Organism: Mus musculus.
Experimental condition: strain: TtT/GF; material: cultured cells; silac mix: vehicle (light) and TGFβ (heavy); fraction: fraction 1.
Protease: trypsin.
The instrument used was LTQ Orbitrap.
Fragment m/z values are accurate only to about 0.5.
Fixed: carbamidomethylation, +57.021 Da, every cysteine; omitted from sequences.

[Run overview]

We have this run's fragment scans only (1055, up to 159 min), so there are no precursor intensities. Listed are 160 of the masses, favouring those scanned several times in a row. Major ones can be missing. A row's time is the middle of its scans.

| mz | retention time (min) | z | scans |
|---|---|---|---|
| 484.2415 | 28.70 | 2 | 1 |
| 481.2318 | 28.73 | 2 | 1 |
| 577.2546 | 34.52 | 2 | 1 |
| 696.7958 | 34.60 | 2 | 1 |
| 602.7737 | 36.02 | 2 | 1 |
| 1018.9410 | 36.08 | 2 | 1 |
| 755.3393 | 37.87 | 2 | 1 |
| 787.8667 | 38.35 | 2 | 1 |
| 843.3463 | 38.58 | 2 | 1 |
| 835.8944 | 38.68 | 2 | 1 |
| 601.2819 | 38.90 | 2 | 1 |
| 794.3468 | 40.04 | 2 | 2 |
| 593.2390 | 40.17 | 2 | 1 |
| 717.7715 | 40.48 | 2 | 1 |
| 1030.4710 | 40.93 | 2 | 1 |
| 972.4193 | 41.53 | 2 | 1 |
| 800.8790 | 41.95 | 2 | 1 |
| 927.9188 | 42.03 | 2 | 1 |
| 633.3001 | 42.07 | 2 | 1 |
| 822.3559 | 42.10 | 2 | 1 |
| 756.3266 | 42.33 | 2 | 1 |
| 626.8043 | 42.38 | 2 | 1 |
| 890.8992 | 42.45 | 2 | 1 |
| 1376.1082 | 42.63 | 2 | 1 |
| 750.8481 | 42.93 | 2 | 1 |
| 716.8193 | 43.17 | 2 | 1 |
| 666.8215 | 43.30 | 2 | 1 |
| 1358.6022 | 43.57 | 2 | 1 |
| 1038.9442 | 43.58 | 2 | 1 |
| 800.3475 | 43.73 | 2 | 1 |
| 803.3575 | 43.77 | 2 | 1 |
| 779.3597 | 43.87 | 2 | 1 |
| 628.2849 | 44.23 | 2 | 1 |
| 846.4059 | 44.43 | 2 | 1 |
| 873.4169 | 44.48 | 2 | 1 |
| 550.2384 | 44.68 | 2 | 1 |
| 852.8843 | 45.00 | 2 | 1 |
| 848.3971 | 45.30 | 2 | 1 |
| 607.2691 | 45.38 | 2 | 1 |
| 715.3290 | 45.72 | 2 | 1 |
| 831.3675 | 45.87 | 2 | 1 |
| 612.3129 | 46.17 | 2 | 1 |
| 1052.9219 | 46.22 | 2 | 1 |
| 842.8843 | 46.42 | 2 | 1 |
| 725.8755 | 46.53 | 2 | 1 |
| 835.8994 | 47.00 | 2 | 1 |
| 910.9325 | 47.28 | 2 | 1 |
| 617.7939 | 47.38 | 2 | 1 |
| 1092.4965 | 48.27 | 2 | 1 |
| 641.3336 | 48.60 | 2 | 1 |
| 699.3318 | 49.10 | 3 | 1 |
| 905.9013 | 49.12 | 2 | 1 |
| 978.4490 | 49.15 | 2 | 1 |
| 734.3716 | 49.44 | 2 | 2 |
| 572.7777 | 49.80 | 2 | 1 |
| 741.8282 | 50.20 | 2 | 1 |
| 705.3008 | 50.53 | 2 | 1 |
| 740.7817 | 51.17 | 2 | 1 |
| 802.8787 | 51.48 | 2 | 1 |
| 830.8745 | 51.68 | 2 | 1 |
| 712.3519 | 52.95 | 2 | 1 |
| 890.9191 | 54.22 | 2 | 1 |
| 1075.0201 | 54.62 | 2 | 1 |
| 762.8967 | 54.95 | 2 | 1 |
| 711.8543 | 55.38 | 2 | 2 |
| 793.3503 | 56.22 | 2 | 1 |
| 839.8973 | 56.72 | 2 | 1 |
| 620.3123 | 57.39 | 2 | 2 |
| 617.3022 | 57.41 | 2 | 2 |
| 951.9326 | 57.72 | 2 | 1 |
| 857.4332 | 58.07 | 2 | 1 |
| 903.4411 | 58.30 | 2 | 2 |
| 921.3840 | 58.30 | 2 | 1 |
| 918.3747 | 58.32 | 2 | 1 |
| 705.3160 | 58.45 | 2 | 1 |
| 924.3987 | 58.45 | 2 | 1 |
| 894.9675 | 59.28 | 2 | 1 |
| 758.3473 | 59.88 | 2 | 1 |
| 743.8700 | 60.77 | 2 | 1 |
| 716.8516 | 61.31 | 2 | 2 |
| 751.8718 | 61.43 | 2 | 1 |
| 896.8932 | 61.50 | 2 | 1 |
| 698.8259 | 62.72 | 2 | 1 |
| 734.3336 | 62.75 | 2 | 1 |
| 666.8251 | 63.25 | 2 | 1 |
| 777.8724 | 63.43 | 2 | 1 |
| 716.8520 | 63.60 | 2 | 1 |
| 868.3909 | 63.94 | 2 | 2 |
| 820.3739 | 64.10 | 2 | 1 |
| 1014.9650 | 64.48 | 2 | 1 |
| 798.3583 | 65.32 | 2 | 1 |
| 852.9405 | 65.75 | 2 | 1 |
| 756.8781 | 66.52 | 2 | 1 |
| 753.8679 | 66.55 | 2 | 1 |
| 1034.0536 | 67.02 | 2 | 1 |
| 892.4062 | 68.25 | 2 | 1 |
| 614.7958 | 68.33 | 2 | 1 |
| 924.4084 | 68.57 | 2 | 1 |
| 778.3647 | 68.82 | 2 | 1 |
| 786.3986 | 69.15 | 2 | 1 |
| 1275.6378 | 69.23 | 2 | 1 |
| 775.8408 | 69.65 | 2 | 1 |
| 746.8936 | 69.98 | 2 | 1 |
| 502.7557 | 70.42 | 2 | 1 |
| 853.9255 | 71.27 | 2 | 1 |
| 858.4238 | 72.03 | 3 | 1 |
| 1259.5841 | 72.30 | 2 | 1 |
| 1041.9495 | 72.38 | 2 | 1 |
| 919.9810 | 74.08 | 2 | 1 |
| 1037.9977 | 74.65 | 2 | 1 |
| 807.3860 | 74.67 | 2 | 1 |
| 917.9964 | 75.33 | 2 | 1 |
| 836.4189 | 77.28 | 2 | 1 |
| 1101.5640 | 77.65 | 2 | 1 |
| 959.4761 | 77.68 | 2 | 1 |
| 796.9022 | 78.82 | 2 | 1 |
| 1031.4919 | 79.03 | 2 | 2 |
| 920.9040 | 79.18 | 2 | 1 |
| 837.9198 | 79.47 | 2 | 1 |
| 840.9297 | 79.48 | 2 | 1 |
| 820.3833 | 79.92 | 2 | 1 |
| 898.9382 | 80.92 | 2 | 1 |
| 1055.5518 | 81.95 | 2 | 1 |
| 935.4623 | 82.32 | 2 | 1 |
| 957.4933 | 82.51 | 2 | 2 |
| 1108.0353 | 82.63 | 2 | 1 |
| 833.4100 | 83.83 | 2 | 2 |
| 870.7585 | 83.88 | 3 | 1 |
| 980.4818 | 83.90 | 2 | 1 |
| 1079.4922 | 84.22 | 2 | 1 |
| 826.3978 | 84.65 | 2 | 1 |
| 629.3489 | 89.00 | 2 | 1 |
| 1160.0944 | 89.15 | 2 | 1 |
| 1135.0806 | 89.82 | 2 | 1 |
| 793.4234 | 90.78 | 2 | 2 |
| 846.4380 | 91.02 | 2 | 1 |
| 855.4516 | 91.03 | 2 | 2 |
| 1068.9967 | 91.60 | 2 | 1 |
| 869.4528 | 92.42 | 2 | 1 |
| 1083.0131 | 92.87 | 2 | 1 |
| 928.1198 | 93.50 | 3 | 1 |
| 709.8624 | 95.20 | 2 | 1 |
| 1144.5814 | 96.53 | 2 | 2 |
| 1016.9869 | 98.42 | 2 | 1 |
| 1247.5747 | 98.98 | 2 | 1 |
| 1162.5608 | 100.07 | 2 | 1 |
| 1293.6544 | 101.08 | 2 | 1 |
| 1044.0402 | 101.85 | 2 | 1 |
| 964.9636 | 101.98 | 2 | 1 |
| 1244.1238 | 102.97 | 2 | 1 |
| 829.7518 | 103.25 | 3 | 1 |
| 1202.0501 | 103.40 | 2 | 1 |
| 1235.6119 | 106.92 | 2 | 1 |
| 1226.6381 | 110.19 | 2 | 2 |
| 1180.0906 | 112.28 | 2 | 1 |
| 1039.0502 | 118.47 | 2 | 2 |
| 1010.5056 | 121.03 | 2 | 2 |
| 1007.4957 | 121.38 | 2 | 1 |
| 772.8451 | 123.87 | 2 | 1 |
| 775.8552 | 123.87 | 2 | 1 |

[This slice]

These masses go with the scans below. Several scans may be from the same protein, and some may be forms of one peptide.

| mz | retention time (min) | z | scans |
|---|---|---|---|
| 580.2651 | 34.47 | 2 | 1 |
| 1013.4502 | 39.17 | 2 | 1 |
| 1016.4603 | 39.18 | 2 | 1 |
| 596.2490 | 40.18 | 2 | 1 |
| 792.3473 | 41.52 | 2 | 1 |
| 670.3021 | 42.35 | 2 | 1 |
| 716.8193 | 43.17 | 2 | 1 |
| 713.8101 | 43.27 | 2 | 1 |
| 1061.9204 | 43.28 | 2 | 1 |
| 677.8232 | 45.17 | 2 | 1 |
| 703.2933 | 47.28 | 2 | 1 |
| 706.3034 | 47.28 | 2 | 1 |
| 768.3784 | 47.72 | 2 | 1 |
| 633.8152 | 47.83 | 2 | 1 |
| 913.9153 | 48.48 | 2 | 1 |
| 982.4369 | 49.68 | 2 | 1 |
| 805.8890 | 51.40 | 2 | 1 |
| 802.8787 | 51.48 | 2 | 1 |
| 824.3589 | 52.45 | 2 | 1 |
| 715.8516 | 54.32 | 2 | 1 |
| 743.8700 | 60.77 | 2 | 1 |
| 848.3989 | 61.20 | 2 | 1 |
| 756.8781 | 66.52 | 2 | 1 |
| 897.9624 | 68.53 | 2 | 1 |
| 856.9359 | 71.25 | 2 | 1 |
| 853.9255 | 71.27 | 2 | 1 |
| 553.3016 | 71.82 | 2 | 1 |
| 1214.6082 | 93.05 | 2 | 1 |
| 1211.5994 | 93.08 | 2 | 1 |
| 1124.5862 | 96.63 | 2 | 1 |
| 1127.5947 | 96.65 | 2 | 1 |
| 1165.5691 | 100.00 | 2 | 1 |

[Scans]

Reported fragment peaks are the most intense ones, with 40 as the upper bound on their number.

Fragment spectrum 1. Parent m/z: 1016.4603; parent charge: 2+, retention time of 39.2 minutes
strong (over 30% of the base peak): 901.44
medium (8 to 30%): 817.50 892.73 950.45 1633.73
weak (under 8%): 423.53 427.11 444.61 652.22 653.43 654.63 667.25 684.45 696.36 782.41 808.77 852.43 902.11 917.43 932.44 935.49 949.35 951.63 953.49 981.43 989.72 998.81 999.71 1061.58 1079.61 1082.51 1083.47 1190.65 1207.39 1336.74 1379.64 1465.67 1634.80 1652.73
Proposed peptides: {"TEPAPAEEQEPAEGTDQAR(+6)": "99%"}
Source protein: A-kinase anchor protein 12 (Akap12, Q9WTQ5)
Annotated peaks:
m/z 653.43: y6
m/z 782.41: y7 +E
m/z 950.45: y9 +PA
m/z 1079.61: y10 +E
m/z 1336.74: y12 +EQ
m/z 1465.67: y13 +E
m/z 1633.73: y15 +PA
m/z 817.50: y15²⁺
m/z 901.44: y17²⁺ +PA
m/z 696.36: b7
m/z 953.49: b9 +EQ
m/z 1082.51: b10 +E
m/z 1379.64: b13 +PAE
m/z 1652.73: b16 +GTD
m/z 932.44: y9-H2O
m/z 1190.65: y11-NH3
m/z 892.73: y17-H2O²⁺
m/z 935.49: b9-H2O
m/z 654.63: y6 iso1
m/z 951.63: y9 iso1
m/z 1083.47: b10 iso1

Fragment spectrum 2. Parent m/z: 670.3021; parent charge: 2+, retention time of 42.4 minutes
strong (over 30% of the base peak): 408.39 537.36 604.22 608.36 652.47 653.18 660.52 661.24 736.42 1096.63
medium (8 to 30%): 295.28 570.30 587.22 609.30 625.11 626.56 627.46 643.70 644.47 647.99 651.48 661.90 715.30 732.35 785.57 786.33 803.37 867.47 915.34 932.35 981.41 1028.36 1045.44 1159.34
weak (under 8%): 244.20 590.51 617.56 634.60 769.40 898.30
Proposed peptides: {"DQDNMQAELNR(+6)": "99%"}
Source protein: Kinesin-1 heavy chain (Kif5b, Q61768)
Annotated peaks:
m/z 295.28: y2 +NR(+6)
m/z 408.39: y3 +L
m/z 537.36: y4 +E
m/z 608.36: y5 +A
m/z 736.42: y6 +Q
m/z 867.47: y7 +M
m/z 981.41: y8 +N
m/z 1096.63: y9 +D
m/z 244.20: b2 +DQ
m/z 604.22: b5 +DNM
m/z 732.35: b6 +Q
m/z 803.37: b7 +A
m/z 932.35: b8 +E
m/z 1045.44: b9 +L
m/z 590.51: y5-H2O
m/z 587.22: b5-NH3
m/z 715.30: b6-NH3
m/z 786.33: b7-NH3
m/z 915.34: b8-NH3
m/z 1028.36: b9-NH3
m/z 661.24: precursor-H2O²⁺
m/z 609.30: y5 iso1

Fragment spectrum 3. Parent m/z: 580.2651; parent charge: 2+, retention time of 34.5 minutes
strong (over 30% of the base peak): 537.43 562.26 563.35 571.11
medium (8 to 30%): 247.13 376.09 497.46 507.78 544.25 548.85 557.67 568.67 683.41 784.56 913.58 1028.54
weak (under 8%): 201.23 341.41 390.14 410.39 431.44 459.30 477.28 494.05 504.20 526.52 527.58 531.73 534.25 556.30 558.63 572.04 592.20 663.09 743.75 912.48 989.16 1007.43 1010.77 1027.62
Proposed peptides: {"MDETDASSAVK(+6)": "99%"}
Source protein: TAR DNA-binding protein 43 (Tardbp, Q921F2)
Annotated peaks:
m/z 410.39: y4
m/z 497.46: y5 +S
m/z 683.41: y7 +DA
m/z 784.56: y8 +T
m/z 913.58: y9 +E
m/z 1028.54: y10 +D
m/z 247.13: b2 +MD
m/z 376.09: b3 +E
m/z 477.28: b4 +T
m/z 592.20: b5 +D
m/z 1007.43: b10
m/z 459.30: b4-H2O
m/z 571.11: precursor-H2O²⁺

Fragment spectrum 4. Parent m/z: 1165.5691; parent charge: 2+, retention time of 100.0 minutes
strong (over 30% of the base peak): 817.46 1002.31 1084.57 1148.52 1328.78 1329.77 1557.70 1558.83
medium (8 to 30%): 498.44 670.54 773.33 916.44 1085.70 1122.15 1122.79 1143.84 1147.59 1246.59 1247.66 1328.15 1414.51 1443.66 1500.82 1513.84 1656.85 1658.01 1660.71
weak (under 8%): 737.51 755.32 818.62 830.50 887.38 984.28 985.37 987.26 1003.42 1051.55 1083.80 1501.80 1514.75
Proposed peptides: {"VEESTQVGGDPFPAVFGDFLGR(+6)": "99%"}
Source protein: Filamin-C (Flnc, Q8VHX6)
Annotated peaks:
m/z 498.44: y4
m/z 670.54: y6 +GD
m/z 817.46: y7 +F
m/z 916.44: y8 +V
m/z 1084.57: y10 +PA
m/z 1328.78: y12 +PF
m/z 1443.66: y13 +D
m/z 1500.82: y14 +G
m/z 1557.70: y15 +G
m/z 1656.85: y16 +V
m/z 1051.55: y20²⁺
m/z 773.33: b7
m/z 830.50: b8 +G
m/z 887.38: b9 +G
m/z 1002.31: b10 +D
m/z 1246.59: b12 +PF
m/z 1414.51: b14 +PA
m/z 1513.84: b15 +V
m/z 1660.71: b16 +F
m/z 755.32: b7-H2O
m/z 984.28: b10-H2O
m/z 818.62: y7 iso1
m/z 1003.42: b10 iso1
m/z 1085.70: y10 iso1
m/z 1247.66: b12 iso1
m/z 1329.77: y12 iso1
m/z 1501.80: y14 iso1
m/z 1514.75: b15 iso1
m/z 1558.83: y15 iso1
m/z 1658.01: y16 iso1

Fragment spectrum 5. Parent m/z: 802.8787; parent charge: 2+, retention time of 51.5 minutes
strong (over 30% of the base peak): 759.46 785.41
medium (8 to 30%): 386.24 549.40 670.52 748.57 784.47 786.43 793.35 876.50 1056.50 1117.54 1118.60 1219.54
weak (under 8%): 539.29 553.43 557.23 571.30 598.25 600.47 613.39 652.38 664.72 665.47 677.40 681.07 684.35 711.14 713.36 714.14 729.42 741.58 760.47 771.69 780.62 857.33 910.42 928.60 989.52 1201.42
Proposed peptides: {"EDLEELQAQYPNR": "99%"}
Source protein: NADH-cytochrome b5 reductase 1 (Cyb5r1, Q9DB73)
Annotated peaks:
m/z 386.24: y3 +PNR
m/z 549.40: y4 +Y
m/z 677.40: y5 +Q
m/z 748.57: y6 +A
m/z 876.50: y7 +Q
m/z 989.52: y8 +L
m/z 1118.60: y9 +E
m/z 681.07: y11²⁺ +LE
m/z 729.42: b6
m/z 857.33: b7 +Q
m/z 928.60: b8 +A
m/z 1056.50: b9 +Q
m/z 1219.54: b10 +Y
m/z 598.25: b5-H2O
m/z 910.42: b8-H2O

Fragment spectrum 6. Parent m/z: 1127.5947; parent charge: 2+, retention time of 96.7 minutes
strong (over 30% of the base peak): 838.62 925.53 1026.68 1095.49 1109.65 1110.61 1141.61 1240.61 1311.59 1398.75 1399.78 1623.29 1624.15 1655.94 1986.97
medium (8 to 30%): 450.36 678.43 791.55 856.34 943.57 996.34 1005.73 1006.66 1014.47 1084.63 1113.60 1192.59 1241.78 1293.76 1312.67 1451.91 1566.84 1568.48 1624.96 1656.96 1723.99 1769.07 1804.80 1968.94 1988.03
Proposed peptides: {"EGALDLSGLSAVDTSQLFSIPK(+6)": "99%"}
Source protein: Phosphoenolpyruvate carboxykinase [GTP], mitochondrial (Pck2, Q8BH04)
Annotated peaks:
m/z 450.36: y4
m/z 838.62: y7 +QLF
m/z 925.53: y8 +S
m/z 1026.68: y9 +T
m/z 1141.61: y10 +D
m/z 1240.61: y11 +V
m/z 1311.59: y12 +A
m/z 1398.75: y13 +S
m/z 1655.94: y16 +SGL
m/z 1769.07: y17 +L
m/z 856.34: b9
m/z 943.57: b10 +S
m/z 1014.47: b11 +A
m/z 1113.60: b12 +V
m/z 1804.80: b18
m/z 1293.76: y12-H2O
m/z 996.34: b11-H2O
m/z 1095.49: b12-H2O
m/z 1986.97: b20-H2O
m/z 1241.78: y11 iso1
m/z 1312.67: y12 iso1
m/z 1399.78: y13 iso1
m/z 1656.96: y16 iso1

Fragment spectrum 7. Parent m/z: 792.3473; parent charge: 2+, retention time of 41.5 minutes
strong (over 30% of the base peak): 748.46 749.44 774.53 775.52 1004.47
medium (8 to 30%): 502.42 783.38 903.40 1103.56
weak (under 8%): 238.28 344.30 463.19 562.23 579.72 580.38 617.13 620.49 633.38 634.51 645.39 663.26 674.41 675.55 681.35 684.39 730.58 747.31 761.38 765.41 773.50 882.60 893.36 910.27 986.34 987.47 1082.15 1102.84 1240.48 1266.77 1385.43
Proposed peptides: {"TDTYVTDNGDGTYR(+6)": "99%"}
Source protein: Filamin-C (Flnc, Q8VHX6)
Annotated peaks:
m/z 344.30: y2 +YR(+6)
m/z 502.42: y4 +GT
m/z 674.41: y6 +GD
m/z 903.40: y8 +DN
m/z 1004.47: y9 +T
m/z 1103.56: y10 +V
m/z 684.39: y12²⁺ +TY
m/z 580.38: b5
m/z 681.35: b6 +T
m/z 1240.48: b12
m/z 987.47: y9-NH3
m/z 463.19: b4-H2O
m/z 562.23: b5-H2O
m/z 663.26: b6-H2O
m/z 893.36: b8-NH3
m/z 783.38: precursor-H2O²⁺

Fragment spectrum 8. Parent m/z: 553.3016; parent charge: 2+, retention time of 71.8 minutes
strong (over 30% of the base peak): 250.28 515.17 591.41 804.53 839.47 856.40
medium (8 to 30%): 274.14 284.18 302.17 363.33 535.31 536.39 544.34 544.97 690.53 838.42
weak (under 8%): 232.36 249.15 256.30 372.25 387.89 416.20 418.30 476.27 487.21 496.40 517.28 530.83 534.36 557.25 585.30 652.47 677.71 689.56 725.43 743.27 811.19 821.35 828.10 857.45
Proposed peptides: {"DWNVDLIPK(+6)": "99%"}
Source protein: Rab GDP dissociation inhibitor beta (Gdi2, Q61598) (or a close relative)
Annotated peaks:
m/z 250.28: y2 +PK(+6)
m/z 363.33: y3 +I
m/z 591.41: y5 +DL
m/z 690.53: y6 +V
m/z 804.53: y7 +N
m/z 302.17: b2 +DW
m/z 416.20: b3 +N
m/z 515.17: b4 +V
m/z 743.27: b6 +DL
m/z 856.40: b7 +I
m/z 284.18: b2-H2O
m/z 725.43: b6-H2O
m/z 838.42: b7-H2O
m/z 839.47: b7-NH3
m/z 274.14: a2
m/z 544.34: precursor-H2O²⁺
m/z 857.45: b7 iso1

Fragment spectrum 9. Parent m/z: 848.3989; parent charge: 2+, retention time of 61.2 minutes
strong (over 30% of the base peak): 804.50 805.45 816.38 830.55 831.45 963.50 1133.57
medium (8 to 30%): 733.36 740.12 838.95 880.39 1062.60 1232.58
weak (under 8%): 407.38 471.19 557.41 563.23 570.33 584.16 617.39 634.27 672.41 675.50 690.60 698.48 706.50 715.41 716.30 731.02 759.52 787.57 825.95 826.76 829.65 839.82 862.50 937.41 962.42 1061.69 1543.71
Proposed peptides: {"YDGQVAVFGSDFQEK(+6)": "99%"}
Source protein: Ubiquitin-like modifier-activating enzyme 1 (Uba1, Q02053)
Annotated peaks:
m/z 557.41: y4
m/z 672.41: y5 +D
m/z 759.52: y6 +S
m/z 816.38: y7 +G
m/z 963.50: y8 +F
m/z 1062.60: y9 +V
m/z 1133.57: y10 +A
m/z 1232.58: y11 +V
m/z 563.23: b5
m/z 634.27: b6 +A
m/z 733.36: b7 +V
m/z 880.39: b8 +F
m/z 937.41: b9 +G
m/z 1543.71: b14
m/z 715.41: b7-H2O
m/z 716.30: b7-NH3
m/z 862.50: b8-H2O
m/z 838.95: precursor-H2O²⁺

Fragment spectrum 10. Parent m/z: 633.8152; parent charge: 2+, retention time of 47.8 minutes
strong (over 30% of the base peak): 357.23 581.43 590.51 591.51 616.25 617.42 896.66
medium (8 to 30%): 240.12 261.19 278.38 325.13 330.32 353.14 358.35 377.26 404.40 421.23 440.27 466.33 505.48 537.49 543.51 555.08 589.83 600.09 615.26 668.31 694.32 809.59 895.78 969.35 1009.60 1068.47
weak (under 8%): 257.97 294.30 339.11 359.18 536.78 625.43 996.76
Proposed peptides: {"EQISDIDDAVR(+6)": "99%"}
Source protein: Activated RNA polymerase II transcriptional coactivator p15 (Sub1, P11031)
Annotated peaks:
m/z 466.33: y4
m/z 581.43: y5 +D
m/z 694.32: y6 +I
m/z 809.59: y7 +D
m/z 896.66: y8 +S
m/z 1009.60: y9 +I
m/z 505.48: y9²⁺
m/z 257.97: b2 +EQ
m/z 240.12: b2-H2O
m/z 353.14: b3-H2O
m/z 440.27: b4-H2O
m/z 668.31: b6-H2O
m/z 1068.47: b10-H2O

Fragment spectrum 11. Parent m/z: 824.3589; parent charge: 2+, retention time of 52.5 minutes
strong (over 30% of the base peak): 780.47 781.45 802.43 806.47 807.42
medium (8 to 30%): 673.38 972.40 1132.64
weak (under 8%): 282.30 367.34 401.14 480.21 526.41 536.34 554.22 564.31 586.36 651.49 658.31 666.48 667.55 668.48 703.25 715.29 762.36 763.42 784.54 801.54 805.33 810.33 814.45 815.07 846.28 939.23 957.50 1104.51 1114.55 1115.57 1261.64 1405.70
Proposed peptides: {"ELGSECGIEFDEEK(+6)": "99%"}
Source protein: Dolichyl-diphosphooligosaccharide--protein glycosyltransferase 48 kDa subunit (Ddost, O54734)
Annotated peaks:
m/z 526.41: y4
m/z 673.38: y5 +F
m/z 802.43: y6 +E
m/z 972.40: y8 +GI
m/z 1132.64: y9 +C
m/z 1261.64: y10 +E
m/z 1405.70: y12 +GS
m/z 784.54: y6-H2O
m/z 1114.55: y9-H2O
m/z 658.31: b6-H2O
m/z 715.29: b7-H2O
m/z 957.50: b9-H2O
m/z 1104.51: b10-H2O

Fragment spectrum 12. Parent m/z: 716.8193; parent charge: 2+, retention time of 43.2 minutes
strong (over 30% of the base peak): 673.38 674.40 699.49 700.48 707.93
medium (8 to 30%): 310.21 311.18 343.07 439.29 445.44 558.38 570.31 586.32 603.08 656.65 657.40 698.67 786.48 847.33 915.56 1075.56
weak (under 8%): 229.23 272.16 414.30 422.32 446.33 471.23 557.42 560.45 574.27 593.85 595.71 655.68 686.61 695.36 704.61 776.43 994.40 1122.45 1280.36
Proposed peptides: {"LDECEEAFQGTK(+6)": "99%"}
Source protein: Proteasome activator complex subunit 3 (Psme3, P61290)
Annotated peaks:
m/z 311.18: y3 +GTK(+6)
m/z 439.29: y4 +Q
m/z 586.32: y5 +F
m/z 657.40: y6 +A
m/z 786.48: y7 +E
m/z 915.56: y8 +E
m/z 1075.56: y9 +C
m/z 603.08: y10²⁺ +E
m/z 229.23: b2 +LD
m/z 776.43: b6
m/z 847.33: b7 +A
m/z 994.40: b8 +F
m/z 1122.45: b9 +Q
m/z 422.32: y4-NH3
m/z 593.85: y10-H2O²⁺
m/z 707.93: precursor-H2O²⁺

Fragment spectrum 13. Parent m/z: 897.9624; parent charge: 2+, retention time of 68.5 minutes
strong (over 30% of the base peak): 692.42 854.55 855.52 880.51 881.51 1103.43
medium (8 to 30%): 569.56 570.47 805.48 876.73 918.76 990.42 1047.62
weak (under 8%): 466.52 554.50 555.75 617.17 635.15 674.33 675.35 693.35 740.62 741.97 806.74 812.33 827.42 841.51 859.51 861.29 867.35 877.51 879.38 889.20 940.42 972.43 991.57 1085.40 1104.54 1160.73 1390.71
Proposed peptides: {"IYGADDIELLPEAQNK(+6)": "99%"}
Source protein: C-1-tetrahydrofolate synthase, cytoplasmic (Mthfd1, Q922D8)
Annotated peaks:
m/z 466.52: y4
m/z 692.42: y6 +PE
m/z 805.48: y7 +L
m/z 918.76: y8 +L
m/z 1047.62: y9 +E
m/z 1160.73: y10 +I
m/z 1390.71: y12 +DD
m/z 841.51: y15²⁺ +YGA
m/z 635.15: b6
m/z 990.42: b9 +IEL
m/z 1103.43: b10 +L
m/z 674.33: y6-H2O
m/z 675.35: y6-NH3
m/z 617.17: b6-H2O
m/z 859.51: b8-H2O
m/z 972.43: b9-H2O
m/z 889.20: precursor-H2O²⁺
m/z 693.35: y6 iso1
m/z 991.57: b9 iso1
m/z 1104.54: b10 iso1

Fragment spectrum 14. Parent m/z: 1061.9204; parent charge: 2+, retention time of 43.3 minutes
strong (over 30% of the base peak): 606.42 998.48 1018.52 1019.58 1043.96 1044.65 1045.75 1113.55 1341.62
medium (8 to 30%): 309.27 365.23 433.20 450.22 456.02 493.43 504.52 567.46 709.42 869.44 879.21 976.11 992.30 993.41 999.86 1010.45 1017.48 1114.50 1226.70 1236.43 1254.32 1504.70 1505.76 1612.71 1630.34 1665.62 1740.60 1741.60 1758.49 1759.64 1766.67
Proposed peptides: {"GDGQTCYDIDECSEQPSR(+6)": "99%"}
Source protein: Nidogen-1 (Nid1, P10493)
Annotated peaks:
m/z 365.23: y3 +PSR(+6)
m/z 493.43: y4 +Q
m/z 709.42: y6 +SE
m/z 869.44: y7 +C
m/z 998.48: y8 +E
m/z 1113.55: y9 +D
m/z 1226.70: y10 +I
m/z 1341.62: y11 +D
m/z 1504.70: y12 +Y
m/z 976.11: y16²⁺
m/z 1010.45: b9
m/z 879.21: b8-H2O
m/z 1236.43: b11-H2O
m/z 1612.71: b14-H2O
m/z 1740.60: b15-H2O
m/z 1114.50: y9 iso1
m/z 1741.60: b15-H2O iso1

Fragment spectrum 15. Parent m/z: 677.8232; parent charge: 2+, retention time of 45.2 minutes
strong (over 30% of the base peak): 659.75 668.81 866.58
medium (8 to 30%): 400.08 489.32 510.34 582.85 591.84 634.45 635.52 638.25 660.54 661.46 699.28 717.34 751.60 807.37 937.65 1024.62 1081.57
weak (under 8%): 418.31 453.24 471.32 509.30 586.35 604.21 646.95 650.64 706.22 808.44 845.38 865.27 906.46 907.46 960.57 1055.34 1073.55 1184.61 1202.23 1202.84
Proposed peptides: {"GDTGSADIQDLEK(+6)": "99%"}
Source protein: Signal recognition particle receptor subunit beta (Srprb, P47758)
Annotated peaks:
m/z 510.34: y4
m/z 638.25: y5 +Q
m/z 751.60: y6 +I
m/z 866.58: y7 +D
m/z 937.65: y8 +A
m/z 1024.62: y9 +S
m/z 1081.57: y10 +G
m/z 591.84: y11²⁺ +T
m/z 418.31: b5
m/z 489.32: b6 +A
m/z 604.21: b7 +D
m/z 717.34: b8 +I
m/z 845.38: b9 +Q
m/z 960.57: b10 +D
m/z 1073.55: b11 +L
m/z 582.85: y11-H2O²⁺
m/z 400.08: b5-H2O
m/z 471.32: b6-H2O
m/z 586.35: b7-H2O
m/z 699.28: b8-H2O
m/z 1184.61: b12-H2O
m/z 668.81: precursor-H2O²⁺

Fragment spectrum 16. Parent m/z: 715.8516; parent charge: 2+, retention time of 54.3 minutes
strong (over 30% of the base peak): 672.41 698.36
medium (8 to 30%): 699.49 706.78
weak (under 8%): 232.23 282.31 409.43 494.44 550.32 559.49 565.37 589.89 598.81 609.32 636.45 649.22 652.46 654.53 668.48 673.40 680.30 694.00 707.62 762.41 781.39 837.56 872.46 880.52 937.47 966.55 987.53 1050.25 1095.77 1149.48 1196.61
Proposed peptides: {"AYTEEDLDLVEK(+6)": "99%"}
Source protein: C-1-tetrahydrofolate synthase, cytoplasmic (Mthfd1, Q922D8)
Annotated peaks:
m/z 837.56: y7
m/z 966.55: y8 +E
m/z 1196.61: y10 +TE
m/z 598.81: y10²⁺
m/z 1149.48: b10
m/z 589.89: y10-H2O²⁺
m/z 706.78: precursor-H2O²⁺

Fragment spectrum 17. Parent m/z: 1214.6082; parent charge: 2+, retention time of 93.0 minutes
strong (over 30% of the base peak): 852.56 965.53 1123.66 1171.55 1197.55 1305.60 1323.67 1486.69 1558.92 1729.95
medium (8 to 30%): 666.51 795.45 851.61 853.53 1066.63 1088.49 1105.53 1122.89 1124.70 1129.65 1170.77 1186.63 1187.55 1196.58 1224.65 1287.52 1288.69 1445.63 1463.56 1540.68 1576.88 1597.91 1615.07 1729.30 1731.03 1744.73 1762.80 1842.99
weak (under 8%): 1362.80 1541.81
Proposed peptides: {"AEISNAIDQYVTGTIGEGEDLVK(+6)": "99%"}
Source protein: Bifunctional purine biosynthesis protein ATIC (Atic, Q9CWJ9)
Annotated peaks:
m/z 666.51: y6
m/z 795.45: y7 +E
m/z 852.56: y8 +G
m/z 965.53: y9 +I
m/z 1066.63: y10 +T
m/z 1123.66: y11 +G
m/z 1224.65: y12 +T
m/z 1323.67: y13 +V
m/z 1486.69: y14 +Y
m/z 1615.07: y15 +Q
m/z 1729.95: y16 +D
m/z 1842.99: y17 +I
m/z 1105.53: b10
m/z 1305.60: b12 +VT
m/z 1362.80: b13 +G
m/z 1463.56: b14 +T
m/z 1576.88: b15 +I
m/z 1762.80: b17 +GE
m/z 1597.91: y15-NH3
m/z 1088.49: b10-NH3
m/z 1186.63: b11-H2O
m/z 1287.52: b12-H2O
m/z 1445.63: b14-H2O
m/z 1558.92: b15-H2O
m/z 1744.73: b17-H2O
m/z 853.53: y8 iso1
m/z 1124.70: y11 iso1
m/z 1731.03: y16 iso1

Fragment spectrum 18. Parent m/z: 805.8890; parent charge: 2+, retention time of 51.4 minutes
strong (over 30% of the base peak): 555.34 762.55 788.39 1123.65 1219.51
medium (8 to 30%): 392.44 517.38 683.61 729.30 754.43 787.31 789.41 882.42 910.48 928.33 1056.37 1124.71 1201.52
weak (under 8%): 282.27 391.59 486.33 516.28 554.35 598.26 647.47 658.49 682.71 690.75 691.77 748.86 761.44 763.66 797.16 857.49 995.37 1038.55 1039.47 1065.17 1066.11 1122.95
Compared with scan 5, the neutral mass is about 6.02 Da heavier. Recurring here: scan 5's b6, b7, b8, b9 and b10. Shifted by that mass: scan 5's y3 to 392.44, y4 to 555.34, y6 to 754.43, y7 to 882.42, y8 to 995.37.
Proposed peptides: {"EDLEELQAQYPNR(+6)": "99%"}
Source protein: NADH-cytochrome b5 reductase 1 (Cyb5r1, Q9DB73)
Annotated peaks:
m/z 392.44: y3 +PNR(+6)
m/z 555.34: y4 +Y
m/z 754.43: y6 +AQ
m/z 882.42: y7 +Q
m/z 995.37: y8 +L
m/z 729.30: b6
m/z 857.49: b7 +Q
m/z 928.33: b8 +A
m/z 1056.37: b9 +Q
m/z 1219.51: b10 +Y
m/z 598.26: b5-H2O
m/z 910.48: b8-H2O
m/z 1038.55: b9-H2O
m/z 1039.47: b9-NH3
m/z 1201.52: b10-H2O
m/z 683.61: y5 or y11²⁺

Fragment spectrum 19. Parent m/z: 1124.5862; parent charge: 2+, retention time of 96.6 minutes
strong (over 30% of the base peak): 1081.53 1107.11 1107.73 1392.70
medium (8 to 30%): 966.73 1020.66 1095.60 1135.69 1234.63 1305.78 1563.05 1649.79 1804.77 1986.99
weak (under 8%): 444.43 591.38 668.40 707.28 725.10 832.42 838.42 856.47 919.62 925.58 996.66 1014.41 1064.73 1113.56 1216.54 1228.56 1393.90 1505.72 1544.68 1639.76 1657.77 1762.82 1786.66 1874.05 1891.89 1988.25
Relative to scan 6, this peptide measures about 6.02 Da lighter. Recurring here: scan 6's b9, b11, b12 and b18. Shifted by that mass: scan 6's y4 to 444.43, y7 to 832.42, y8 to 919.62, y9 to 1020.66, y10 to 1135.69.
Proposed peptides: {"EGALDLSGLSAVDTSQLFSIPK": "99%"}
Source protein: Phosphoenolpyruvate carboxykinase [GTP], mitochondrial (Pck2, Q8BH04)
Annotated peaks:
m/z 444.43: y4
m/z 591.38: y5 +F
m/z 832.42: y7 +QL
m/z 919.62: y8 +S
m/z 1020.66: y9 +T
m/z 1135.69: y10 +D
m/z 1234.63: y11 +V
m/z 1305.78: y12 +A
m/z 1392.70: y13 +S
m/z 1505.72: y14 +L
m/z 1563.05: y15 +G
m/z 1649.79: y16 +S
m/z 1762.82: y17 +L
m/z 856.47: b9
m/z 1014.41: b11 +SA
m/z 1113.56: b12 +V
m/z 1228.56: b13 +D
m/z 1544.68: b16 +TSQ
m/z 1657.77: b17 +L
m/z 1804.77: b18 +F
m/z 1891.89: b19 +S
m/z 1216.54: y11-H2O
m/z 668.40: b7-H2O
m/z 838.42: b9-H2O
m/z 925.58: b10-H2O
m/z 1095.60: b12-H2O
m/z 1639.76: b17-H2O
m/z 1786.66: b18-H2O
m/z 1874.05: b19-H2O
m/z 1986.99: b20-H2O
m/z 1393.90: y13 iso1

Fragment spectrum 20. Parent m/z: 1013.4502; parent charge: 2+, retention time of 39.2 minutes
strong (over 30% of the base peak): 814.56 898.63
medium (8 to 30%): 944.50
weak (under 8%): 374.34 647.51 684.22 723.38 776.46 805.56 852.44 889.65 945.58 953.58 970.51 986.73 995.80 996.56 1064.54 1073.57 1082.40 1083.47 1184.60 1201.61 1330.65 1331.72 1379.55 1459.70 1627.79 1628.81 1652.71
Relative to scan 1, this peptide measures about 6.02 Da lighter. Recurring here: that scan's b9, b10, b13 and b16. Shifted by that mass: that scan's y6 to 647.51, y7 to 776.46, y9 to 944.50, y10 to 1073.57, y12 to 1330.65.
Proposed peptides: {"TEPAPAEEQEPAEGTDQAR": "99%"}
Source protein: A-kinase anchor protein 12 (Akap12, Q9WTQ5)
Annotated peaks:
m/z 374.34: y3 +QAR
m/z 647.51: y6 +GTD
m/z 776.46: y7 +E
m/z 944.50: y9 +PA
m/z 1073.57: y10 +E
m/z 1201.61: y11 +Q
m/z 1330.65: y12 +E
m/z 1459.70: y13 +E
m/z 1627.79: y15 +PA
m/z 814.56: y15²⁺
m/z 898.63: y17²⁺ +PA
m/z 953.58: b9
m/z 1082.40: b10 +E
m/z 1379.55: b13 +PAE
m/z 1652.71: b16 +GTD
m/z 1184.60: y11-NH3
m/z 889.65: y17-H2O²⁺
m/z 1064.54: b10-H2O
m/z 945.58: y9 iso1
m/z 1083.47: b10 iso1
m/z 1331.72: y12 iso1
m/z 1628.81: y15 iso1

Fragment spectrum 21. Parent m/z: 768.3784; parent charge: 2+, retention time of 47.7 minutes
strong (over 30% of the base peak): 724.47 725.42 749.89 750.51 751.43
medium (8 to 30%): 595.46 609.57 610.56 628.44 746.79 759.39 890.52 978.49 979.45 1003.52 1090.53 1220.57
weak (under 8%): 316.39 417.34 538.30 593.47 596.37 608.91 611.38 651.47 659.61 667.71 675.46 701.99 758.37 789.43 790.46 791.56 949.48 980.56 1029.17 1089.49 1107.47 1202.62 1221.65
Proposed peptides: {"DTQTSITDSSAIYK(+6)": "99%"}
Source protein: Signal recognition particle receptor subunit beta (Srprb, P47758)
Annotated peaks:
m/z 316.39: y2 +YK(+6)
m/z 789.43: y7
m/z 890.52: y8 +T
m/z 1003.52: y9 +I
m/z 1090.53: y10 +S
m/z 949.48: b9
m/z 1107.47: b11 +SA
m/z 1220.57: b12 +I
m/z 651.47: y12-H2O²⁺
m/z 701.99: y13-H2O²⁺
m/z 628.44: b6-H2O
m/z 1089.49: b11-H2O
m/z 1202.62: b12-H2O
m/z 759.39: precursor-H2O²⁺
m/z 1221.65: b12 iso1

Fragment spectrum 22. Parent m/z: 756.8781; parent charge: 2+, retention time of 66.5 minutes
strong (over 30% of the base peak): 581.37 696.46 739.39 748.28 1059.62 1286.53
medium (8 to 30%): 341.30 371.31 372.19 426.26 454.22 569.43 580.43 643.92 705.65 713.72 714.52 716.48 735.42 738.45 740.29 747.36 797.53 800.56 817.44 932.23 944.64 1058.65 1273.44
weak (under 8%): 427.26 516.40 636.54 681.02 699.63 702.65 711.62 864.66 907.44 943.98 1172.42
Proposed peptides: {"LINIDFTDPDESK(+6)": "99%"}
Source protein: Prolyl endopeptidase (Prep, Q9QUR6)
Annotated peaks:
m/z 581.37: y5
m/z 696.46: y6 +D
m/z 797.53: y7 +T
m/z 944.64: y8 +F
m/z 1059.62: y9 +D
m/z 1172.42: y10 +I
m/z 1286.53: y11 +N
m/z 643.92: y11²⁺
m/z 341.30: b3 +LIN
m/z 454.22: b4 +I
m/z 569.43: b5 +D
m/z 716.48: b6 +F
m/z 817.44: b7 +T
m/z 1273.44: b11
m/z 699.63: b6-NH3
m/z 800.56: b7-NH3
m/z 426.26: a4
m/z 748.28: precursor-H2O²⁺

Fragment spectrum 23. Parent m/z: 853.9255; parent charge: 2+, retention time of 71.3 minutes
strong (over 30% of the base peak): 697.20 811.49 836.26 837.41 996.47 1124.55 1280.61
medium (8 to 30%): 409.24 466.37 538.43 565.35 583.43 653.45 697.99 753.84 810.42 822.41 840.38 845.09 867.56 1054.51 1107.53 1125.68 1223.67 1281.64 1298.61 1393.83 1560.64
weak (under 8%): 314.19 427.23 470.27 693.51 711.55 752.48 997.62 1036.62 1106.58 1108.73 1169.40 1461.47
Proposed peptides: {"EALLGVQEDVDEYVK": "99%"}
Source protein: Reticulocalbin-2 (Rcn2, Q8BP92)
Annotated peaks:
m/z 538.43: y4
m/z 653.45: y5 +D
m/z 752.48: y6 +V
m/z 867.56: y7 +D
m/z 996.47: y8 +E
m/z 1124.55: y9 +Q
m/z 1223.67: y10 +V
m/z 1280.61: y11 +G
m/z 1393.83: y12 +L
m/z 697.20: y12²⁺
m/z 753.84: y13²⁺ +L
m/z 314.19: b3 +EAL
m/z 427.23: b4 +L
m/z 583.43: b6 +GV
m/z 711.55: b7 +Q
m/z 840.38: b8 +E
m/z 1054.51: b10 +DV
m/z 1169.40: b11 +D
m/z 1298.61: b12 +E
m/z 1461.47: b13 +Y
m/z 1560.64: b14 +V
m/z 1106.58: y9-H2O
m/z 1107.53: y9-NH3
m/z 466.37: b5-H2O
m/z 565.35: b6-H2O
m/z 693.51: b7-H2O
m/z 822.41: b8-H2O
m/z 1036.62: b10-H2O
m/z 409.24: y3 or b4-H2O
m/z 845.09: precursor-H2O²⁺
m/z 997.62: y8 iso1
m/z 1125.68: y9 iso1

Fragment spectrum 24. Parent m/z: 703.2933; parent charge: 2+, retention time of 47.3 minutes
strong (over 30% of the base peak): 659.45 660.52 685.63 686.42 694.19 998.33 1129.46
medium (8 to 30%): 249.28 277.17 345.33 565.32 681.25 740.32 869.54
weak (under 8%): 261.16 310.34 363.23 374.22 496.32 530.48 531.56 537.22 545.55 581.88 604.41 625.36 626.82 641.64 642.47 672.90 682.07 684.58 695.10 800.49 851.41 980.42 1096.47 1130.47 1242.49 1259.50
Proposed peptides: {"YLMEEDEDAYK": "99%"}
Source protein: Large ribosomal subunit protein uL18 (Rpl5, P47962)
Annotated peaks:
m/z 310.34: y2 +YK
m/z 496.32: y4 +DA
m/z 625.36: y5 +E
m/z 740.32: y6 +D
m/z 869.54: y7 +E
m/z 998.33: y8 +E
m/z 1129.46: y9 +M
m/z 565.32: y9²⁺
m/z 277.17: b2 +YL
m/z 537.22: b4 +ME
m/z 1096.47: b9
m/z 1259.50: b10 +Y
m/z 363.23: y3-H2O
m/z 851.41: y7-H2O
m/z 980.42: y8-H2O
m/z 249.28: a2
m/z 694.19: precursor-H2O²⁺
m/z 1130.47: y9 iso1

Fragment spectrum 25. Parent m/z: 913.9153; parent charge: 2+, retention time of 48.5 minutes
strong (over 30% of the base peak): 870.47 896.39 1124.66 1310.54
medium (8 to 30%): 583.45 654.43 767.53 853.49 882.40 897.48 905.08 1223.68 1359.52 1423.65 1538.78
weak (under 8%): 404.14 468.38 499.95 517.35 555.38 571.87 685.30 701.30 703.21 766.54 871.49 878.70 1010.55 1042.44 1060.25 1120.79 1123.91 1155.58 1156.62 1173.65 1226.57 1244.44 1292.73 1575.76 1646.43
Proposed peptides: {"CQDLSVNQDLADTDAR(+6)": "99%"}
Source protein: Annexin A1 (Anxa1, P10107)
Annotated peaks:
m/z 468.38: y4
m/z 583.45: y5 +D
m/z 654.43: y6 +A
m/z 767.53: y7 +L
m/z 882.40: y8 +D
m/z 1010.55: y9 +Q
m/z 1124.66: y10 +N
m/z 1223.68: y11 +V
m/z 1310.54: y12 +S
m/z 1423.65: y13 +L
m/z 1538.78: y14 +D
m/z 404.14: b3 +CQD
m/z 517.35: b4 +L
m/z 703.21: b6 +SV
m/z 1060.25: b9 +NQD
m/z 1173.65: b10 +L
m/z 1244.44: b11 +A
m/z 1359.52: b12 +D
m/z 1575.76: b14 +TD
m/z 1292.73: y12-H2O
m/z 685.30: b6-H2O
m/z 1042.44: b9-H2O
m/z 1155.58: b10-H2O
m/z 1226.57: b11-H2O
m/z 905.08: precursor-H2O²⁺

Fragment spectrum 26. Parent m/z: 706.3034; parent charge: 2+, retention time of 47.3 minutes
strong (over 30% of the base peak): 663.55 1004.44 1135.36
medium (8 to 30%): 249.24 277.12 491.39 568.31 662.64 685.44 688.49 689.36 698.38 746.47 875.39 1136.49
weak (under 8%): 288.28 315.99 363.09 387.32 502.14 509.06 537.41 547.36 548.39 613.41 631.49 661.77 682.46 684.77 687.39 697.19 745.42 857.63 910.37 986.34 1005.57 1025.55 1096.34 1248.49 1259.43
Relative to scan 24, the neutral mass is about 6.02 Da heavier. Recurring here: scan 24's b2, b4, b9 and b10. Shifted by that mass: scan 24's y4 to 502.14, y6 to 746.47, y7 to 875.39, y8 to 1004.44, y9 to 1135.36.
Proposed peptides: {"YLMEEDEDAYK(+6)": "99%"}
Source protein: Large ribosomal subunit protein uL18 (Rpl5, P47962)
Annotated peaks:
m/z 387.32: y3 +AYK(+6)
m/z 502.14: y4 +D
m/z 746.47: y6 +DE
m/z 875.39: y7 +E
m/z 1004.44: y8 +E
m/z 1135.36: y9 +M
m/z 568.31: y9²⁺
m/z 1248.49: y10 +L
m/z 277.12: b2 +YL
m/z 537.41: b4 +ME
m/z 910.37: b7 +EDE
m/z 1025.55: b8 +D
m/z 1096.34: b9 +A
m/z 1259.43: b10 +Y
m/z 613.41: y5-H2O
m/z 986.34: y8-H2O
m/z 249.24: a2
m/z 509.06: a4
m/z 697.19: precursor-H2O²⁺
m/z 1005.57: y8 iso1
m/z 1136.49: y9 iso1

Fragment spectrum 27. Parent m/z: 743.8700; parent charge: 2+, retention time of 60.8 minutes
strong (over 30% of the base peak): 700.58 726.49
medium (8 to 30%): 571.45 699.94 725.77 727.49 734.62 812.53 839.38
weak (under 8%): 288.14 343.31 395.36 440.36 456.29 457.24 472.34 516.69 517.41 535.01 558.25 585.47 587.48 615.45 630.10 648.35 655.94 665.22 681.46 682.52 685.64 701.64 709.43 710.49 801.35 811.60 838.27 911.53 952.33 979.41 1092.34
Proposed peptides: {"EYELLSDELNQK(+6)": "55%"}
Source protein: Kinesin-1 heavy chain (Kif5b, Q61768), if the peptide is right
Annotated peaks:
m/z 395.36: y3 +NQK(+6)
m/z 839.38: y7
m/z 648.35: b5
m/z 979.41: b8 +SDE
m/z 1092.34: b9 +L
m/z 517.41: b4-H2O

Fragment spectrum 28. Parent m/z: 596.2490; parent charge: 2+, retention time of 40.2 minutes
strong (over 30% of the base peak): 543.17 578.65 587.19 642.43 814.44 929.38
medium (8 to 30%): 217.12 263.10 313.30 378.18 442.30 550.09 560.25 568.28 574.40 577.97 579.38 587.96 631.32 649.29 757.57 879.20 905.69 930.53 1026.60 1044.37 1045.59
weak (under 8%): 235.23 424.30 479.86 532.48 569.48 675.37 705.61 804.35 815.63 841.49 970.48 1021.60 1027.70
Proposed peptides: {"FDDGDVTECK(+6)": "99%"}
Source protein: Ubiquitin carboxyl-terminal hydrolase 9X (Usp9x, P70398) (or a close relative)
Annotated peaks:
m/z 313.30: y2 +CK(+6)
m/z 442.30: y3 +E
m/z 543.17: y4 +T
m/z 642.43: y5 +V
m/z 757.57: y6 +D
m/z 814.44: y7 +G
m/z 929.38: y8 +D
m/z 1044.37: y9 +D
m/z 263.10: b2 +FD
m/z 378.18: b3 +D
m/z 550.09: b5 +GD
m/z 649.29: b6 +V
m/z 879.20: b8 +TE
m/z 424.30: y3-H2O
m/z 631.32: b6-H2O
m/z 1021.60: b9-H2O
m/z 235.23: a2
m/z 587.19: precursor-H2O²⁺
m/z 815.63: y7 iso1
m/z 930.53: y8 iso1

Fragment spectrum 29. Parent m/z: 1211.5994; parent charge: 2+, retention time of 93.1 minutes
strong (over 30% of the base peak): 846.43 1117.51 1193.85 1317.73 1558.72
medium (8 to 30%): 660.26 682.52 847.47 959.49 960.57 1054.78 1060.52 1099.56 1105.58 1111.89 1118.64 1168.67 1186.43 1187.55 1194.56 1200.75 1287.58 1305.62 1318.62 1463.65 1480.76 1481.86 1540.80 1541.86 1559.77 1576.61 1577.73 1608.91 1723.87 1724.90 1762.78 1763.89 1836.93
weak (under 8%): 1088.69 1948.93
Against scan 17, the neutral mass is about 6.02 Da lighter. The peaks in common include that scan's b10, b12, b14 and b17. Moved by the same mass: scan 17's y6 to 660.26, y8 to 846.43, y9 to 959.49, y10 to 1060.52, y11 to 1117.51.
Proposed peptides: {"AEISNAIDQYVTGTIGEGEDLVK": "99%"}
Source protein: Bifunctional purine biosynthesis protein ATIC (Atic, Q9CWJ9)
Annotated peaks:
m/z 660.26: y6
m/z 846.43: y8 +GE
m/z 959.49: y9 +I
m/z 1060.52: y10 +T
m/z 1117.51: y11 +G
m/z 1317.73: y13 +VT
m/z 1480.76: y14 +Y
m/z 1608.91: y15 +Q
m/z 1723.87: y16 +D
m/z 1836.93: y17 +I
m/z 1111.89: y21²⁺
m/z 1105.58: b10
m/z 1305.62: b12 +VT
m/z 1463.65: b14 +GT
m/z 1762.78: b17 +IGE
m/z 1948.93: b19 +GE
m/z 1099.56: y11-H2O
m/z 1088.69: b10-NH3
m/z 1287.58: b12-H2O
m/z 1558.72: b15-H2O
m/z 847.47: y8 iso1
m/z 960.57: y9 iso1
m/z 1118.64: y11 iso1
m/z 1318.62: y13 iso1
m/z 1481.86: y14 iso1
m/z 1724.90: y16 iso1
m/z 1763.89: b17 iso1

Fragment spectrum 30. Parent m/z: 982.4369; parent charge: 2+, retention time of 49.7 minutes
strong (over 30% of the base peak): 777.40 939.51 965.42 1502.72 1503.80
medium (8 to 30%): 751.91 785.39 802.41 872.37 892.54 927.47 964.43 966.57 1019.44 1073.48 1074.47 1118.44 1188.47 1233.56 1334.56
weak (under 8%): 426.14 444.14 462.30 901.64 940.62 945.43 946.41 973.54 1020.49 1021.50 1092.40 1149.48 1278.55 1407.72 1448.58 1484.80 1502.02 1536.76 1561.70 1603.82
Proposed peptides: {"GSSETPATDVFSSTEEGEK(+6)": "90%"}
Source protein: 26S proteasome non-ATPase regulatory subunit 12 (Psmd12, Q9D8W5)
Annotated peaks:
m/z 785.39: y7
m/z 872.37: y8 +S
m/z 1019.44: y9 +F
m/z 1118.44: y10 +V
m/z 1233.56: y11 +D
m/z 1334.56: y12 +T
m/z 1502.72: y14 +PA
m/z 751.91: y14²⁺
m/z 1603.82: y15 +T
m/z 802.41: y15²⁺
m/z 462.30: b5
m/z 945.43: b10
m/z 1092.40: b11 +F
m/z 1484.80: y14-H2O
m/z 444.14: b5-H2O
m/z 927.47: b10-H2O
m/z 973.54: precursor-H2O²⁺
m/z 1020.49: y9 iso1
m/z 1503.80: y14 iso1

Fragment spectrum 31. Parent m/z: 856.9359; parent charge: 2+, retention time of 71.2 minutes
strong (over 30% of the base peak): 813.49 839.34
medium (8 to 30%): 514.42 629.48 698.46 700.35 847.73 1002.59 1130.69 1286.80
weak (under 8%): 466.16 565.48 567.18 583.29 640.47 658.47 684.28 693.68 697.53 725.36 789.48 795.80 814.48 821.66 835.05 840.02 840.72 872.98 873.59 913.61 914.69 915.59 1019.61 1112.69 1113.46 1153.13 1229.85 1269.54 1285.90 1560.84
Against scan 23, the neutral mass is about 6.02 Da heavier. Recurring here: scan 23's b6, b8 and b14. Moved by the same mass: that scan's y7 to 873.59, y8 to 1002.59, y9 to 1130.69, y10 to 1229.85, y11 to 1286.80.
Proposed peptides: {"EALLGVQEDVDEYVK(+6)": "99%"}
Source protein: Reticulocalbin-2 (Rcn2, Q8BP92)
Annotated peaks:
m/z 873.59: y7
m/z 1002.59: y8 +E
m/z 1130.69: y9 +Q
m/z 1229.85: y10 +V
m/z 1286.80: y11 +G
m/z 700.35: y12²⁺ +L
m/z 583.29: b6
m/z 840.72: b8 +QE
m/z 1560.84: b14
m/z 1112.69: y9-H2O
m/z 565.48: b6-H2O
m/z 693.68: b7-H2O
m/z 847.73: precursor-H2O²⁺

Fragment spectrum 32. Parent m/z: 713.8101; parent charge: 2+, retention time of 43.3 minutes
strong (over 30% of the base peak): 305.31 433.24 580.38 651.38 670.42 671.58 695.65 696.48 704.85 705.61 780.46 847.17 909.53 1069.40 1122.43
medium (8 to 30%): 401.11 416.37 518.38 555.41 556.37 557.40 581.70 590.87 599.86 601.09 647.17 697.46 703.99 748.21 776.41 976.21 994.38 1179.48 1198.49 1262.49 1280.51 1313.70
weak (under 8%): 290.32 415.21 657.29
Compared with scan 12, the neutral mass is about 6.02 Da lighter. Recurring here: scan 12's b6, b7, b8 and b9. Shifted by that mass: scan 12's y3 to 305.31, y4 to 433.24, y5 to 580.38, y6 to 651.38, y7 to 780.46.
Proposed peptides: {"LDECEEAFQGTK": "99%"}
Source protein: Proteasome activator complex subunit 3 (Psme3, P61290)
Annotated peaks:
m/z 305.31: y3 +GTK
m/z 433.24: y4 +Q
m/z 580.38: y5 +F
m/z 651.38: y6 +A
m/z 780.46: y7 +E
m/z 909.53: y8 +E
m/z 1069.40: y9 +C
m/z 1198.49: y10 +E
m/z 599.86: y10²⁺
m/z 1313.70: y11 +D
m/z 657.29: y11²⁺
m/z 518.38: b4
m/z 647.17: b5 +E
m/z 776.41: b6 +E
m/z 847.17: b7 +A
m/z 994.38: b8 +F
m/z 1122.43: b9 +Q
m/z 1179.48: b10 +G
m/z 1280.51: b11 +T
m/z 415.21: y4-H2O
m/z 590.87: y10-H2O²⁺
m/z 976.21: b8-H2O
m/z 1262.49: b11-H2O
m/z 748.21: a6
m/z 704.85: precursor-H2O²⁺

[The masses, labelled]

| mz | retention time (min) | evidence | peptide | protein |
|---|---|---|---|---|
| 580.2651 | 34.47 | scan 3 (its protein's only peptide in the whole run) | MDETDASSAVK(+6) | Tardbp (rests on one peptide) |
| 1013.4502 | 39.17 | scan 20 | TEPAPAEEQEPAEGTDQAR | Akap12 |
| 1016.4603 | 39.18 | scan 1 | TEPAPAEEQEPAEGTDQAR(+6) | Akap12 |
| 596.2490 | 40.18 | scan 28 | FDDGDVTECK(+6) | Usp9x (or a close relative) |
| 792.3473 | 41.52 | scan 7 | TDTYVTDNGDGTYR(+6) | Flnc |
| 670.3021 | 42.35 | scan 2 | DQDNMQAELNR(+6) | Kif5b |
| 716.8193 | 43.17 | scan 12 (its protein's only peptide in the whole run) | LDECEEAFQGTK(+6) | Psme3 (rests on one peptide) |
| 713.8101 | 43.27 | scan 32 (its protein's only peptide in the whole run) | LDECEEAFQGTK | Psme3 (rests on one peptide) |
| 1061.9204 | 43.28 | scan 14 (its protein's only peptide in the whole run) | GDGQTCYDIDECSEQPSR(+6) | Nid1 (rests on one peptide) |
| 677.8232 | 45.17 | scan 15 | GDTGSADIQDLEK(+6) | Srprb |
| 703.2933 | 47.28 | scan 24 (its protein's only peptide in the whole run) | YLMEEDEDAYK | Rpl5 (rests on one peptide) |
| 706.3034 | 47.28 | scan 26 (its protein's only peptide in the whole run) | YLMEEDEDAYK(+6) | Rpl5 (rests on one peptide) |
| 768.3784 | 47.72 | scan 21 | DTQTSITDSSAIYK(+6) | Srprb |
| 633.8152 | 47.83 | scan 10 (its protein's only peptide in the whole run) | EQISDIDDAVR(+6) | Sub1 (rests on one peptide) |
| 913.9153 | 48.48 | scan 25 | CQDLSVNQDLADTDAR(+6) | Anxa1 |
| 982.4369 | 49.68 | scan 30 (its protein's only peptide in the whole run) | GSSETPATDVFSSTEEGEK(+6) | Psmd12 (rests on one peptide) |
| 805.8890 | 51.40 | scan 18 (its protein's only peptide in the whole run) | EDLEELQAQYPNR(+6) | Cyb5r1 (rests on one peptide) |
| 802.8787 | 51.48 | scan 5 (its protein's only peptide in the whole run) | EDLEELQAQYPNR | Cyb5r1 (rests on one peptide) |
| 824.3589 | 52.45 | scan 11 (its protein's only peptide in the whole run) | ELGSECGIEFDEEK(+6) | Ddost (rests on one peptide) |
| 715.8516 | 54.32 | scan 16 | AYTEEDLDLVEK(+6) | Mthfd1 |
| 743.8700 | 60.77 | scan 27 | EYELLSDELNQK(+6) (uncertain) | Kif5b, if the peptide is right |
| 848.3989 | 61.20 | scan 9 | YDGQVAVFGSDFQEK(+6) | Uba1 |
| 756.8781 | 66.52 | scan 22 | LINIDFTDPDESK(+6) | Prep |
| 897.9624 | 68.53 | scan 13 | IYGADDIELLPEAQNK(+6) | Mthfd1 |
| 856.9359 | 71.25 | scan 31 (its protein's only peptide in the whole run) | EALLGVQEDVDEYVK(+6) | Rcn2 (rests on one peptide) |
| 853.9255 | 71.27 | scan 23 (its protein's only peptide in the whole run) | EALLGVQEDVDEYVK | Rcn2 (rests on one peptide) |
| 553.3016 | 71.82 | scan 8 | DWNVDLIPK(+6) | Gdi2 (or a close relative) |
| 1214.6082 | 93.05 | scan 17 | AEISNAIDQYVTGTIGEGEDLVK(+6) | Atic |
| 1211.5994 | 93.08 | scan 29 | AEISNAIDQYVTGTIGEGEDLVK | Atic |
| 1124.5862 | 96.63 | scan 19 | EGALDLSGLSAVDTSQLFSIPK | Pck2 |
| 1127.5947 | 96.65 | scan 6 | EGALDLSGLSAVDTSQLFSIPK(+6) | Pck2 |
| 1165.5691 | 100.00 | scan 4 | VEESTQVGGDPFPAVFGDFLGR(+6) | Flnc |

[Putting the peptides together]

- Scans 4 and 7: 2 peptides of Filamin-C (Flnc, Q8VHX6). These scans cover residues 1301-1314 and 2208-2229 of its 2726 residues.
- Scans 13 and 16: 2 peptides of C-1-tetrahydrofolate synthase, cytoplasmic (Mthfd1, Q922D8). These scans cover residues 722-733 and 833-848 of its 935 residues.
- Scans 15 and 21: 2 peptides of Signal recognition particle receptor subunit beta (Srprb, P47758). These scans cover residues 89-102 and 251-263 of its 269 residues.